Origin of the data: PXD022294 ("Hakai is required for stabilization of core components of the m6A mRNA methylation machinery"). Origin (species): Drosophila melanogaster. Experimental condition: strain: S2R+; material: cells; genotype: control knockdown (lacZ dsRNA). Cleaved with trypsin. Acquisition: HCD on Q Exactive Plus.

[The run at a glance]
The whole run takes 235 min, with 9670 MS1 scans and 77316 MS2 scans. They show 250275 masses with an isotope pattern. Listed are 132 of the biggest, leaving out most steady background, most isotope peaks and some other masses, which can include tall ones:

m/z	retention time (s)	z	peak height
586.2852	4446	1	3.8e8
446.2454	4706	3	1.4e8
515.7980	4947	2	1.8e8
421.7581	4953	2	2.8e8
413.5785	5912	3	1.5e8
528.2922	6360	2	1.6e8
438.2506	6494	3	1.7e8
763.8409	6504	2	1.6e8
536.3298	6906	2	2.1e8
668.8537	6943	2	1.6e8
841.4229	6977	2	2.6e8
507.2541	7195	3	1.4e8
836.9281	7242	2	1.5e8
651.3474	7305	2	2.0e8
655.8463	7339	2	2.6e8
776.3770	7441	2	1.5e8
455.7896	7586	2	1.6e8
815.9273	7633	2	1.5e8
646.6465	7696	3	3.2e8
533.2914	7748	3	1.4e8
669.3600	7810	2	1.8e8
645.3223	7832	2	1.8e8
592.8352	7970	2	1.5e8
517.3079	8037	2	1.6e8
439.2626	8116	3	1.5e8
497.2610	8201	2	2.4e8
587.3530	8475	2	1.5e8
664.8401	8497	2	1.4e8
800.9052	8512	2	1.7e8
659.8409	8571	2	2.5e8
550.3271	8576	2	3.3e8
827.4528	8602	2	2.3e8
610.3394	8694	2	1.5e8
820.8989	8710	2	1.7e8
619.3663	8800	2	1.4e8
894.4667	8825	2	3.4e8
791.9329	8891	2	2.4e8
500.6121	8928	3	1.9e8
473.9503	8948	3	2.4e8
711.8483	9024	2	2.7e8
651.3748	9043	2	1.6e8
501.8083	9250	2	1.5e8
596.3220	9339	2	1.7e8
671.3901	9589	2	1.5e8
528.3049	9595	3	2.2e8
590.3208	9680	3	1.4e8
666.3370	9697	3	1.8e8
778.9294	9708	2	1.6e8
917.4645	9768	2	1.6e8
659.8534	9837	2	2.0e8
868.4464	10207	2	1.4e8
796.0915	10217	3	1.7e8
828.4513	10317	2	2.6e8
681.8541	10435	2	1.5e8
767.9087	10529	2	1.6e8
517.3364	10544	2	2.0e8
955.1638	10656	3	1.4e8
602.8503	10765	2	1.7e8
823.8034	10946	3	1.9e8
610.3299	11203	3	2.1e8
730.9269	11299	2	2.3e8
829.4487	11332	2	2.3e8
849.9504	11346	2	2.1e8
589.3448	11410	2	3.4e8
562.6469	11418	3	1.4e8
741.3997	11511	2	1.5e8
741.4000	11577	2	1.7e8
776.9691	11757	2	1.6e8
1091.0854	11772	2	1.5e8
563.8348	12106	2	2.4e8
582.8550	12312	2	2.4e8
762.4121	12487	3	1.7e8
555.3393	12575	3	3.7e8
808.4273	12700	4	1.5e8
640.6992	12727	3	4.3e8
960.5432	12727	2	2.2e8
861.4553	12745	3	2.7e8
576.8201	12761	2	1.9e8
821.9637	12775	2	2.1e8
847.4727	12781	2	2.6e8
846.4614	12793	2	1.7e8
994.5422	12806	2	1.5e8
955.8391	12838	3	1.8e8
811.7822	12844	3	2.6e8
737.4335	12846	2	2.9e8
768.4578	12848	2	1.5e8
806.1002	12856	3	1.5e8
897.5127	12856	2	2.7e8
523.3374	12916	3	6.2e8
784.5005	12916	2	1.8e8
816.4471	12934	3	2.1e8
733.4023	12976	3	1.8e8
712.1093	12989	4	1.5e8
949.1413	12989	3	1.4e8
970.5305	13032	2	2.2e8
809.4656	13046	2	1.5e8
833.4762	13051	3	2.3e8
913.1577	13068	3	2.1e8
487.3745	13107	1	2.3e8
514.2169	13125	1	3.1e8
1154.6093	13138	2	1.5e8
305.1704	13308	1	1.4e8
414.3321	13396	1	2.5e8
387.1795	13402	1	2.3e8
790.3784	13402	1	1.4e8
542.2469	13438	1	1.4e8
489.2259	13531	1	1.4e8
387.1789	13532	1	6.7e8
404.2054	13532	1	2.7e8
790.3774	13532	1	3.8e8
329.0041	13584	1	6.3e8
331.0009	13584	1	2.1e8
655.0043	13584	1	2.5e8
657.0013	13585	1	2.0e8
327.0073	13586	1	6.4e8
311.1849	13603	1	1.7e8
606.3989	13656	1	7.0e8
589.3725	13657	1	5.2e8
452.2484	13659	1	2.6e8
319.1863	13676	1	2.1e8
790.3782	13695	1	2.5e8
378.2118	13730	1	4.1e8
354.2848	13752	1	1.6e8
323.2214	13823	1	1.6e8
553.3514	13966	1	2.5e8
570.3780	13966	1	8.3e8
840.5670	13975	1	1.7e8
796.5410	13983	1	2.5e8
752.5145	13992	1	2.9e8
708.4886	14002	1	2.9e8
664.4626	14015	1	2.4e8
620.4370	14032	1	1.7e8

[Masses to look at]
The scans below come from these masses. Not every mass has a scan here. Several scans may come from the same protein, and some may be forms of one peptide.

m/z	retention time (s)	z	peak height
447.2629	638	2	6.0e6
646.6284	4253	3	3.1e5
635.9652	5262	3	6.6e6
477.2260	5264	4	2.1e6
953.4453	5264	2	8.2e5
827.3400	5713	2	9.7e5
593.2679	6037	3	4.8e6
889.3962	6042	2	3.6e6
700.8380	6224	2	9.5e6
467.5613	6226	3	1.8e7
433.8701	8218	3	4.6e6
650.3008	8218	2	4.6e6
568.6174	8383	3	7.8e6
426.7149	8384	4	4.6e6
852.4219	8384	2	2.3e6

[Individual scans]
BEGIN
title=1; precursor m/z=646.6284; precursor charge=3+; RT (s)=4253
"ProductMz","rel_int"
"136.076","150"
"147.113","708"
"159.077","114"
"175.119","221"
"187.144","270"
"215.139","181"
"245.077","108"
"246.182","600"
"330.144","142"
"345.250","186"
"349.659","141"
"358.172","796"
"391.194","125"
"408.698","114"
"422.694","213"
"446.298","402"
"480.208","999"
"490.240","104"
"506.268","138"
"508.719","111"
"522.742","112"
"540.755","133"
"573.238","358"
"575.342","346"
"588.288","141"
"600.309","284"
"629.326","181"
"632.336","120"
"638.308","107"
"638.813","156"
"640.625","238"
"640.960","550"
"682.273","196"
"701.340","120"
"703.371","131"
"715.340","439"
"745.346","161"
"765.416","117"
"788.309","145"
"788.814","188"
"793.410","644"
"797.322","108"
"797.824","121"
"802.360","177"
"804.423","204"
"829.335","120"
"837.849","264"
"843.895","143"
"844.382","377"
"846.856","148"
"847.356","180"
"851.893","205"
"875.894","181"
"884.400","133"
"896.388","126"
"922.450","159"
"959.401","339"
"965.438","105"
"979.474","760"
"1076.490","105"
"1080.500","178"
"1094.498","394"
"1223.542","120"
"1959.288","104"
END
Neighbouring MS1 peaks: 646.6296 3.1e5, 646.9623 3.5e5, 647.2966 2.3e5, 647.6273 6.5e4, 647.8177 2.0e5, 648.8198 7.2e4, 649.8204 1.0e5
ID: KRAEDDEDGEW(diox)ETVVK - 90%
Annotation: 147.113 y1 | 246.182 y2 | 345.250 y3 | 446.298 y4 | 575.342 y5 | 793.410 y6 | 922.450 y7 | 979.474 y8 | 490.240 y8++ | 1094.498 y9 | 1223.542 y10 | 600.309 b5 | 715.340 b6 | 358.172 b6++ | 844.382 b7 | 422.694 b7++ | 959.401 b8 | 480.208 b8++ | 508.719 b9++ | 573.238 b10++ | 682.273 b11++ | 797.322 b13++ | 846.856 b14++ | 896.388 b15++ | 215.139 y4-NH3++ | 1076.490 y9-H2O | 349.659 b6-NH3++ | 788.309 b13-H2O++ | 788.814 b13-NH3++ | 837.849 b14-H2O++ | 640.625 precursor-H2O+++ | 640.960 precursor-NH3+++ | 245.077 ED internal | 797.824 b13++ iso1 | 847.356 b14++ iso1

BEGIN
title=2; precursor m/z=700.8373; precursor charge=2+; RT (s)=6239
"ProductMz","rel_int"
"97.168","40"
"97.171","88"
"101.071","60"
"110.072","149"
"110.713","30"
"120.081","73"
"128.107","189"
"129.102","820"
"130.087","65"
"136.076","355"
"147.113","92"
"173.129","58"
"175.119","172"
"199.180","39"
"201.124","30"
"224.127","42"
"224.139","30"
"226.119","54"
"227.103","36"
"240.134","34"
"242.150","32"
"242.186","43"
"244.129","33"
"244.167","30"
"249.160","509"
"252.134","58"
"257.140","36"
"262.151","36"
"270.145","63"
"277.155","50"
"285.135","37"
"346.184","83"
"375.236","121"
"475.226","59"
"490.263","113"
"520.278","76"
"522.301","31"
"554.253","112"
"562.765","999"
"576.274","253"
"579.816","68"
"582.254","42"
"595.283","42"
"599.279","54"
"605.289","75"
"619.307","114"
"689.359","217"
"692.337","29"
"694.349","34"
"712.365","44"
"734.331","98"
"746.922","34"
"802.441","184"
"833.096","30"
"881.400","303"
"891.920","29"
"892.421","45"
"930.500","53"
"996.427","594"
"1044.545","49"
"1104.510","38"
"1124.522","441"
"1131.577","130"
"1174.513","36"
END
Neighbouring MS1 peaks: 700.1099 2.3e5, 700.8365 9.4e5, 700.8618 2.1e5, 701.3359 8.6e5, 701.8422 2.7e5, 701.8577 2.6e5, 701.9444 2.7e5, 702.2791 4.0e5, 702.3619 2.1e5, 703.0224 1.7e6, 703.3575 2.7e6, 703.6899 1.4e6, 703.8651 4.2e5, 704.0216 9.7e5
ID: YIKDFEDDLSR - 99%
Annotation: 175.119 y1 | 262.151 y2 | 375.236 y3 | 490.263 y4 | 605.289 y5 | 734.331 y6 | 881.400 y7 | 996.427 y8 | 1124.522 y9 | 562.765 y9++ | 619.307 y10++ | 277.155 b2 | 520.278 b4 | 554.253 y9-NH3++ | 249.160 a2 | 173.129 LS-CO internal | 201.124 LS internal | 242.186 IK internal | 244.129 KD internal | 120.081 imm F | 136.076 imm Y

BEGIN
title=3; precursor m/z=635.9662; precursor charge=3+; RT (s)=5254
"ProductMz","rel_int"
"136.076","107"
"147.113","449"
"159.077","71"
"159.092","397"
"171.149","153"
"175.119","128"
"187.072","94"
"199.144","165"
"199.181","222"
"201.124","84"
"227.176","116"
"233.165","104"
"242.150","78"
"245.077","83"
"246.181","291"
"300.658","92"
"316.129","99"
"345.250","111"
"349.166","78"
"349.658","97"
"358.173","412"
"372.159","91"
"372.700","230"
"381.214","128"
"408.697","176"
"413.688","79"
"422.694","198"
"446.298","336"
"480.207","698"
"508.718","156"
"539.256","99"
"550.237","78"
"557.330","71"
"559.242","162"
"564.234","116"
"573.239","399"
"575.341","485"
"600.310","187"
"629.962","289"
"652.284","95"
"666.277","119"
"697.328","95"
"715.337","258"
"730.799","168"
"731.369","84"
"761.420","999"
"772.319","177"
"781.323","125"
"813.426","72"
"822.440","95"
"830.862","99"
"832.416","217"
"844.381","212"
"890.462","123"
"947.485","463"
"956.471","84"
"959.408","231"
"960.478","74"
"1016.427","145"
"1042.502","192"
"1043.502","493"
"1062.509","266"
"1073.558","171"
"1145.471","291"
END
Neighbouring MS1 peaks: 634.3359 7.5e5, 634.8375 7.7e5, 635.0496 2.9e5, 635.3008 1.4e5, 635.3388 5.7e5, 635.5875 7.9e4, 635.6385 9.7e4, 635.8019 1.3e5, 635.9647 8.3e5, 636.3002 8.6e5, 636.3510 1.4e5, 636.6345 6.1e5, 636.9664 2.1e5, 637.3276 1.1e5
Compared with scan 1, the neutral mass is about 31.99 Da lighter. Recurring here: scan 1's b8++, b9++, b10++, y1, y2, y3, y4 and y5. Moved by the same mass, divided by the ion's charge: scan 1's b11++ to 666.277, b13++ to 781.323, b14++ to 830.862, y6 to 761.420, y7 to 890.462.
ID: KRAEDDEDGEWETVVK - 99%
Annotation: 147.113 y1 | 246.181 y2 | 345.250 y3 | 446.298 y4 | 575.341 y5 | 761.420 y6 | 381.214 y6++ | 890.462 y7 | 947.485 y8 | 1062.509 y9 | 600.310 b5 | 300.658 b5++ | 715.337 b6 | 358.173 b6++ | 844.381 b7 | 422.694 b7++ | 959.408 b8 | 480.207 b8++ | 1016.427 b9 | 508.718 b9++ | 1145.471 b10 | 573.239 b10++ | 666.277 b11++ | 730.799 b12++ | 781.323 b13++ | 830.862 b14++ | 557.330 y5-H2O | 372.700 y6-NH3++ | 697.328 b6-H2O | 349.166 b6-H2O++ | 349.658 b6-NH3++ | 413.688 b7-H2O++ | 564.234 b10-H2O++ | 772.319 b13-H2O++ | 629.962 precursor-H2O+++ | 159.077 GE-CO internal | 171.149 VV-CO internal | 187.072 GE internal | 199.144 VV internal | 201.124 TV internal | 245.077 ED internal | 316.129 EW internal | 159.092 imm W

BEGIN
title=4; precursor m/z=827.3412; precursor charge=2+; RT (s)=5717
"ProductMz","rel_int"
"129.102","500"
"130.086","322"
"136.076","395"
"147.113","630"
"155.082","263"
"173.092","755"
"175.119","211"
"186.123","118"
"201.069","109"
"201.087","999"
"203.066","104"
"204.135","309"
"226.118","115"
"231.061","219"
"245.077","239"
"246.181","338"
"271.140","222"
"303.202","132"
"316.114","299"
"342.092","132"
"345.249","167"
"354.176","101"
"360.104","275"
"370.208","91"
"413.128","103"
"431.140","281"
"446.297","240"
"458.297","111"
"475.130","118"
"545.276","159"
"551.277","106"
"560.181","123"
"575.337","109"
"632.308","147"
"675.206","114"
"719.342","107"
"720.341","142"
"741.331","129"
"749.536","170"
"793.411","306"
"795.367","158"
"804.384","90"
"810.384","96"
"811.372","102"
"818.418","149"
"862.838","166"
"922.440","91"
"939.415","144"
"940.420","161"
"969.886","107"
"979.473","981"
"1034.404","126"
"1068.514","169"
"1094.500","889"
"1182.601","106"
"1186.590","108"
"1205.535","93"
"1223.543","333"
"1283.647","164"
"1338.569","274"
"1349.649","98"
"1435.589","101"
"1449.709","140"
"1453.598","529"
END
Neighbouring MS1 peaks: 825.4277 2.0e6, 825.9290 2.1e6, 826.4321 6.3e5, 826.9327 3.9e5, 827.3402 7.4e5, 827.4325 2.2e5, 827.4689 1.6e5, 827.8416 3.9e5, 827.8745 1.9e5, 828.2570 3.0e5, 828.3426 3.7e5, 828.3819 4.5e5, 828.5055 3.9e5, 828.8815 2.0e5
Relative to scan 1, the neutral mass is about 284.20 Da lighter. The peaks in common include scan 1's y2, y3, y4, y5, y6, y8, y9 and y10. Shifted by that mass: that scan's b5 to 316.114 (b3 here), b6 to 431.140 (b4 here), b7 to 560.181 (b5 here), b8 to 675.206 (b6 here).
ID: AEDDEDGEW(diox)ETVVK - 90%
Annotation: 147.113 y1 | 246.181 y2 | 345.249 y3 | 446.297 y4 | 575.337 y5 | 793.411 y6 | 979.473 y8 | 1094.500 y9 | 1223.543 y10 | 1338.569 y11 | 1453.598 y12 | 201.087 b2 | 316.114 b3 | 431.140 b4 | 560.181 b5 | 675.206 b6 | 129.102 y1-H2O | 130.086 y1-NH3 | 1205.535 y10-H2O | 1435.589 y12-H2O | 413.128 b4-H2O | 173.092 a2 | 203.066 DD-CO internal | 231.061 DD internal | 245.077 ED internal | 342.092 EDD-H2O internal | 360.104 EDD internal | 475.130 DDED internal

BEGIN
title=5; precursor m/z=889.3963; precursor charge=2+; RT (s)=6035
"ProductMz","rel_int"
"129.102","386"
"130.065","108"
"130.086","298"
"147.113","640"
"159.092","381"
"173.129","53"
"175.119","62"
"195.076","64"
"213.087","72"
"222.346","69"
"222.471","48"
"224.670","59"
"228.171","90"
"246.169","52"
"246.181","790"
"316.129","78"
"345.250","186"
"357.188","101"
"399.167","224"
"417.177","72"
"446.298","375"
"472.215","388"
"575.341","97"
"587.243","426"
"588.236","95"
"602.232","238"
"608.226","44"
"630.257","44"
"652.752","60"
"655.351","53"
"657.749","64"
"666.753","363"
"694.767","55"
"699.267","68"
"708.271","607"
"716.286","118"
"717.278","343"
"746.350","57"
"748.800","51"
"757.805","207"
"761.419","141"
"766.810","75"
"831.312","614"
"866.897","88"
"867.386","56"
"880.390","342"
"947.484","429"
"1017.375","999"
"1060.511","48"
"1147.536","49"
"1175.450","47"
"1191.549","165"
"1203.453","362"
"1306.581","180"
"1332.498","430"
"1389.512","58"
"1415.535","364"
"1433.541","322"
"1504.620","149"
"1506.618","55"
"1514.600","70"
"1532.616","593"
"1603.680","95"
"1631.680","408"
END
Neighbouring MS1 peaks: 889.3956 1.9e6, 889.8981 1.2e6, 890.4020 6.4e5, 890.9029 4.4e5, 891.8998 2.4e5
Against scan 3, this peptide measures about 128.10 Da lighter. Recurring here: scan 3's y1, y2, y3, y4, y5, y6 and y8. Moved by the same mass: that scan's b5 to 472.215 (b4 here), b6 to 587.243 (b5 here), b7 to 716.286 (b6 here), b8 to 831.312 (b7 here), b10 to 1017.375 (b9 here).
ID: RAEDDEDGEWETVVK - 99%
Annotation: 147.113 y1 | 246.181 y2 | 345.250 y3 | 446.298 y4 | 575.341 y5 | 761.419 y6 | 947.484 y8 | 1191.549 y10 | 1306.581 y11 | 357.188 b3 | 472.215 b4 | 587.243 b5 | 716.286 b6 | 831.312 b7 | 1017.375 b9 | 1203.453 b10 | 602.232 b10++ | 1332.498 b11 | 666.753 b11++ | 1433.541 b12 | 717.278 b12++ | 1532.616 b13 | 766.810 b13++ | 1631.680 b14 | 129.102 y1-H2O | 130.086 y1-NH3 | 228.171 y2-H2O | 1603.680 y14-H2O | 657.749 b11-H2O++ | 1415.535 b12-H2O | 708.271 b12-H2O++ | 1514.600 b13-H2O | 757.805 b13-H2O++ | 1504.620 a13 | 880.390 precursor-H2O++ | 316.129 EW internal | 399.167 WET-H2O internal | 417.177 WET internal | 159.092 imm W

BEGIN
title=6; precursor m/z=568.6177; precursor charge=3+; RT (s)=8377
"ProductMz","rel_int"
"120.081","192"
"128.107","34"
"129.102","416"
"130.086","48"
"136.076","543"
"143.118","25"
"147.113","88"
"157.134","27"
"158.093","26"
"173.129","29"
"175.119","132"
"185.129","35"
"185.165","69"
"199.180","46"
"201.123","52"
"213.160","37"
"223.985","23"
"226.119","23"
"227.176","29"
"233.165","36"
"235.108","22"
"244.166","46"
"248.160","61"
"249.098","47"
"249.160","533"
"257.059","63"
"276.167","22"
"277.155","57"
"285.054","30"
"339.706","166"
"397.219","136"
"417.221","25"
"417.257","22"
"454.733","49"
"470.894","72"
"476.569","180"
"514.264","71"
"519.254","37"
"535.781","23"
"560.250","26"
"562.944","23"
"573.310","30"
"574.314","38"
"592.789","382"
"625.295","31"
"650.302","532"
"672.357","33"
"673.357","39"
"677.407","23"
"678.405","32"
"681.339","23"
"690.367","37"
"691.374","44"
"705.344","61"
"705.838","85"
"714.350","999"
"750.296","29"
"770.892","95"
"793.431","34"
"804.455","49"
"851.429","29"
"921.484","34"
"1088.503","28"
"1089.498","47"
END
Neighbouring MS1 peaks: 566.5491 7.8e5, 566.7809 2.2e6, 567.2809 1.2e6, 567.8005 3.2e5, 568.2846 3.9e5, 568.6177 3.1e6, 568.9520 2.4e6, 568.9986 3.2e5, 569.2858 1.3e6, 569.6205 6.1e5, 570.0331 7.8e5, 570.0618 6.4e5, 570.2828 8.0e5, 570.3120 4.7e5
Relative to scan 2, this peptide measures about 303.17 Da heavier. The peaks in common include that scan's b2 and y1. Moved by the same mass, divided by the ion's charge: that scan's y3 to 678.405 (y5 here), y4 to 793.431 (y6 here), y9++ to 714.350 (y11++ here), y10++ to 770.892 (y12++ here).
ID: YIKDFEDDLSRFR - 99%
Annotation: 175.119 y1 | 678.405 y5 | 339.706 y5++ | 793.431 y6 | 397.219 y6++ | 454.733 y7++ | 519.254 y8++ | 592.789 y9++ | 650.302 y10++ | 714.350 y11++ | 476.569 y11+++ | 770.892 y12++ | 514.264 y12+++ | 277.155 b2 | 158.093 y1-NH3 | 705.344 y11-H2O++ | 705.838 y11-NH3++ | 249.160 a2 | 562.944 precursor-NH3+++ | 173.129 LS-CO internal | 201.123 LS internal | 120.081 imm F | 136.076 imm Y

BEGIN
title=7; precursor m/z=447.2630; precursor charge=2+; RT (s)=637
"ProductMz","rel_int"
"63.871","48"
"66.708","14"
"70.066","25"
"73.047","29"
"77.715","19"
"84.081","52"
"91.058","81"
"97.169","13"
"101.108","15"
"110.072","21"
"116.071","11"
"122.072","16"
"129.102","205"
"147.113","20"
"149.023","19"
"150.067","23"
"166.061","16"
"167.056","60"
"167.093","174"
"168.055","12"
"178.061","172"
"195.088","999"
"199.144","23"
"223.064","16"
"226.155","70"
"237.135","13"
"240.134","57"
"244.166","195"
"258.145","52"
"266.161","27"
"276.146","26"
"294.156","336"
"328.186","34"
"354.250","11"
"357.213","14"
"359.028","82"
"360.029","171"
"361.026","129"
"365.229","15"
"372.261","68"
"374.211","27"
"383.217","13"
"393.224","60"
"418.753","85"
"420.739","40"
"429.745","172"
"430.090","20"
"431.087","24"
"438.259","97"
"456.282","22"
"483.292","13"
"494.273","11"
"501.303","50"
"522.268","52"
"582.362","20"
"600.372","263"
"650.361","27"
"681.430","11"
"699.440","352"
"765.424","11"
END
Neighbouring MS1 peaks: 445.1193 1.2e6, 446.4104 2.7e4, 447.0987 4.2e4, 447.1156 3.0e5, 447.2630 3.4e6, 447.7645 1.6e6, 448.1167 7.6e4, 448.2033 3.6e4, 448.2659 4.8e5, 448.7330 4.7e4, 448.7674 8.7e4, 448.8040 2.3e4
ID: GHVVEKPK - 99%
Annotation: 147.113 y1 | 244.166 y2 | 372.261 y3 | 501.303 y4 | 600.372 y5 | 699.440 y6 | 418.753 y7++ | 195.088 b2 | 294.156 b3 | 393.224 b4 | 522.268 b5 | 650.361 b6 | 374.211 b7++ | 129.102 y1-H2O | 226.155 y2-H2O | 354.250 y3-H2O | 483.292 y4-H2O | 582.362 y5-H2O | 681.430 y6-H2O | 276.146 b3-H2O | 167.093 a2 | 266.161 a3 | 365.229 a4 | 494.273 a5 | 438.259 precursor-H2O++ | 199.144 VV internal | 237.135 HV internal | 240.134 EK-H2O internal | 258.145 EK internal | 328.186 VVE internal | 357.213 VEK internal | 456.282 VVEK internal | 70.066 imm P | 84.081 imm K-NH3 | 101.108 imm K | 110.072 imm H

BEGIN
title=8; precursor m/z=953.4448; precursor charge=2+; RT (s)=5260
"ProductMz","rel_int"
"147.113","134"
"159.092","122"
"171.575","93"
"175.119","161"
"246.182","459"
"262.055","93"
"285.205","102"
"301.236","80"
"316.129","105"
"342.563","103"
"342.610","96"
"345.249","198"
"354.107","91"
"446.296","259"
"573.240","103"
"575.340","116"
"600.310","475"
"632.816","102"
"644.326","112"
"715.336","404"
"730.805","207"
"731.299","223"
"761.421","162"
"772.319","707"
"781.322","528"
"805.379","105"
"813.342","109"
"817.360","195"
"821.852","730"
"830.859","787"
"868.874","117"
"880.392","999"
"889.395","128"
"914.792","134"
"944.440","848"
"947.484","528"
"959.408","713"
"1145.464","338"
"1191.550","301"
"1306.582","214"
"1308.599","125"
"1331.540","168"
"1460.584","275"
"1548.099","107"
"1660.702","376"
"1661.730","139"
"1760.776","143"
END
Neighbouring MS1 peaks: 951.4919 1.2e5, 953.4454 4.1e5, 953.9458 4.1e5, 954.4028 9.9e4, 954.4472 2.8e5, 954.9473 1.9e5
The same neutral mass as scan 3, at another charge and at about the same time. The peaks in common include scan 3's b14++, y1, y2, y3, y4, y5, y6 and y8.
ID: KRAEDDEDGEWETVVK - 99%
Annotation: 147.113 y1 | 246.182 y2 | 345.249 y3 | 446.296 y4 | 575.340 y5 | 761.421 y6 | 947.484 y8 | 1191.550 y10 | 1306.582 y11 | 889.395 y15++ | 285.205 b2 | 600.310 b5 | 715.336 b6 | 959.408 b8 | 1145.464 b10 | 573.240 b10++ | 1331.540 b11 | 1460.584 b12 | 730.805 b12++ | 781.322 b13++ | 1660.702 b14 | 830.859 b14++ | 880.392 b15++ | 1760.776 y15-NH3 | 772.319 b13-H2O++ | 821.852 b14-H2O++ | 944.440 precursor-H2O++ | 316.129 EW internal | 159.092 imm W

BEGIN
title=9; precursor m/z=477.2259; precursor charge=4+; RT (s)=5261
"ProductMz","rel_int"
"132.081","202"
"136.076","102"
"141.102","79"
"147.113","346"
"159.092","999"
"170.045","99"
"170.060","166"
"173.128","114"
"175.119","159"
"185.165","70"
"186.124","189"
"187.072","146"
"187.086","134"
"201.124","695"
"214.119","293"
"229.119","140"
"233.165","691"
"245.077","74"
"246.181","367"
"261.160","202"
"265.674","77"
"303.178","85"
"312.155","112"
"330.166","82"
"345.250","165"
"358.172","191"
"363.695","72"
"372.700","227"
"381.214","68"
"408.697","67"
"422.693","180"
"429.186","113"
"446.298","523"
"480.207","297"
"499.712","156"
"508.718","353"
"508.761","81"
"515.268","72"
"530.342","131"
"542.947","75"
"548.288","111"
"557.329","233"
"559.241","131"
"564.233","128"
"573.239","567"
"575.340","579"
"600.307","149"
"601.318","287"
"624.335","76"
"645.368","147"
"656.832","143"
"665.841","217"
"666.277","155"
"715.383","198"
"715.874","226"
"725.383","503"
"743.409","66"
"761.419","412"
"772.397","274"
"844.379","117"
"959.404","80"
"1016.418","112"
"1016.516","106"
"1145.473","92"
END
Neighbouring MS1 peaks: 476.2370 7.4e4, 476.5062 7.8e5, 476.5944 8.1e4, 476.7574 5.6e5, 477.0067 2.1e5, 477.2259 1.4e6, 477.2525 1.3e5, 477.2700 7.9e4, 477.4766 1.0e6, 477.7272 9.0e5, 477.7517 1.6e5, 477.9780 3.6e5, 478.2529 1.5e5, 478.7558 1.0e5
Same neutral mass as scan 8, in a different charge state and at about the same time. Recurring here: scan 8's b10, b10++, y1, y2, y3, y4, y5 and y6.
ID: KRAEDDEDGEWETVVK - 99%
Annotation: 147.113 y1 | 246.181 y2 | 345.250 y3 | 173.128 y3++ | 446.298 y4 | 575.340 y5 | 761.419 y6 | 381.214 y6++ | 600.307 b5 | 358.172 b6++ | 844.379 b7 | 422.693 b7++ | 959.404 b8 | 480.207 b8++ | 508.718 b9++ | 1145.473 b10 | 573.239 b10++ | 666.277 b11++ | 557.329 y5-H2O | 743.409 y6-H2O | 372.700 y6-NH3++ | 499.712 b9-H2O++ | 564.233 b10-H2O++ | 187.072 GE internal | 201.124 TV internal | 245.077 ED internal | 312.155 ETV-H2O internal | 330.166 ETV internal | 159.092 imm W

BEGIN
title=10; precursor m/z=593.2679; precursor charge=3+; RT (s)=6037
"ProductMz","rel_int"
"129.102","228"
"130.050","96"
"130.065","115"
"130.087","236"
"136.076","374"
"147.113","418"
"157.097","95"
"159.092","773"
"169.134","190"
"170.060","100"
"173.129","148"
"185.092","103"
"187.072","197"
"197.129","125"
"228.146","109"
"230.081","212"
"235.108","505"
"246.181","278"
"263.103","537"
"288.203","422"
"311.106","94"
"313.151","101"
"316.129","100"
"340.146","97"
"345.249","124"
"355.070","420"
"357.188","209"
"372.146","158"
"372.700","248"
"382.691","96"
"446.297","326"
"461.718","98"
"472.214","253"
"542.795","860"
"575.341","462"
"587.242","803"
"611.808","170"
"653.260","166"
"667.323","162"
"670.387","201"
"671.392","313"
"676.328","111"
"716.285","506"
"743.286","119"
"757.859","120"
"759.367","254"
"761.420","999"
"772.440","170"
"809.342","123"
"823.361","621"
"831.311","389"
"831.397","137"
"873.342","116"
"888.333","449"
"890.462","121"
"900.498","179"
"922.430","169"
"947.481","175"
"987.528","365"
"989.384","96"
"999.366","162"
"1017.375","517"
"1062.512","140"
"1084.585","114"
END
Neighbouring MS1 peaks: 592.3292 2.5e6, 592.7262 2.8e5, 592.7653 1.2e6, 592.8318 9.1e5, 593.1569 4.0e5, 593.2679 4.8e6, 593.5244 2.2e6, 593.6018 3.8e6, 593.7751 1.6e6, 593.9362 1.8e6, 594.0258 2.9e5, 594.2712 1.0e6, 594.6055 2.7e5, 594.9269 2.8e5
The same neutral mass as scan 5, at another charge and at about the same time. The peaks in common include that scan's b9, y1, y2, y3, y4, y5, y6 and y8.
ID: RAEDDEDGEWETVVK - 99%
Annotation: 147.113 y1 | 246.181 y2 | 345.249 y3 | 173.129 y3++ | 446.297 y4 | 575.341 y5 | 761.420 y6 | 890.462 y7 | 947.481 y8 | 1062.512 y9 | 228.146 b2 | 357.188 b3 | 472.214 b4 | 587.242 b5 | 716.285 b6 | 831.311 b7 | 888.333 b8 | 1017.375 b9 | 129.102 y1-H2O | 130.087 y1-NH3 | 372.700 y6-NH3++ | 999.366 b9-H2O | 989.384 a9 | 187.072 GE internal | 316.129 EW internal | 159.092 imm W

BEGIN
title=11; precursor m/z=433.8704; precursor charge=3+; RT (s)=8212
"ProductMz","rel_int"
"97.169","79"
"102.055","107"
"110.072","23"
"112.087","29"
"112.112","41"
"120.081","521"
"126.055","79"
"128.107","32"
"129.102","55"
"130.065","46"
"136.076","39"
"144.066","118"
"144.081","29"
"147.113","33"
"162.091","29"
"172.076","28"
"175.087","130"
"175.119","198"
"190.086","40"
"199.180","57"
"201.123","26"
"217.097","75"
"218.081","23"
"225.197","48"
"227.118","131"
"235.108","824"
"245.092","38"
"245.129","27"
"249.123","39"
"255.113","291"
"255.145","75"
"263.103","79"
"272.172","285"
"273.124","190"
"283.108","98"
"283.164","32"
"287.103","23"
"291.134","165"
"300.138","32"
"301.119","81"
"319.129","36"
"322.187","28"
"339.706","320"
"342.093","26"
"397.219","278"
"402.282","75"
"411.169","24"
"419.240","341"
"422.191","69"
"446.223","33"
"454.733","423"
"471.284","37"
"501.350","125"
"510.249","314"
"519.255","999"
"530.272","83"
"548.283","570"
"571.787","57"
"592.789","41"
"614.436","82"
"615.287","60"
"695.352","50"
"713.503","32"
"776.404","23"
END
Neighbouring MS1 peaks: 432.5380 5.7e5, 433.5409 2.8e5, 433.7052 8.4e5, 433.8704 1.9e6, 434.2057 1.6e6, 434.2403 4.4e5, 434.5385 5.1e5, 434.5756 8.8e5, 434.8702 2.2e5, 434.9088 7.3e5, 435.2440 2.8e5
Relative to scan 6, this peptide measures about 404.24 Da lighter. The peaks in common include scan 6's y1, y5++, y6++, y7++, y8++ and y9++.
ID: DFEDDLSRFR - 99%
Annotation: 175.119 y1 | 322.187 y2 | 283.164 y4++ | 339.706 y5++ | 397.219 y6++ | 454.733 y7++ | 519.255 y8++ | 592.789 y9++ | 263.103 b2 | 776.404 y6-NH3 | 446.223 y7-NH3++ | 510.249 y8-H2O++ | 245.092 b2-H2O | 235.108 a2 | 201.123 LS internal | 102.055 imm E | 112.087 imm R-NH3 | 120.081 imm F

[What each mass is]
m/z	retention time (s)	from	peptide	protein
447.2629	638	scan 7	GHVVEKPK	eIF3c
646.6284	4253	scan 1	KRAEDDEDGEW(diox)ETVVK	eIF3c
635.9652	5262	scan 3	KRAEDDEDGEWETVVK	eIF3c
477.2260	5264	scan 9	KRAEDDEDGEWETVVK	eIF3c
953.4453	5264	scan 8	KRAEDDEDGEWETVVK	eIF3c
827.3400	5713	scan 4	AEDDEDGEW(diox)ETVVK	eIF3c
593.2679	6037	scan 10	RAEDDEDGEWETVVK	eIF3c
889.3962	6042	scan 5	RAEDDEDGEWETVVK	eIF3c
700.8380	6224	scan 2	YIKDFEDDLSR	eIF3c
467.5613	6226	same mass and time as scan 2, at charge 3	YIKDFEDDLSR	eIF3c
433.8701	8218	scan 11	DFEDDLSRFR	eIF3c
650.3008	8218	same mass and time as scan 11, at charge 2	DFEDDLSRFR	eIF3c
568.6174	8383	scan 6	YIKDFEDDLSRFR	eIF3c
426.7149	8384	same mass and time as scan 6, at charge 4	YIKDFEDDLSRFR	eIF3c
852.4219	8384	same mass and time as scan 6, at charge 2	YIKDFEDDLSRFR	eIF3c

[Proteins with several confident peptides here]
- Scans 1, 2, 3, 4, 5, 6, 7, 8, 9, 10 and 11: 7 peptides of Eukaryotic translation initiation factor 3 subunit C (eIF3c, A1ZAX1). These scans cover residues 146-158 and 272-295 of its 910 residues.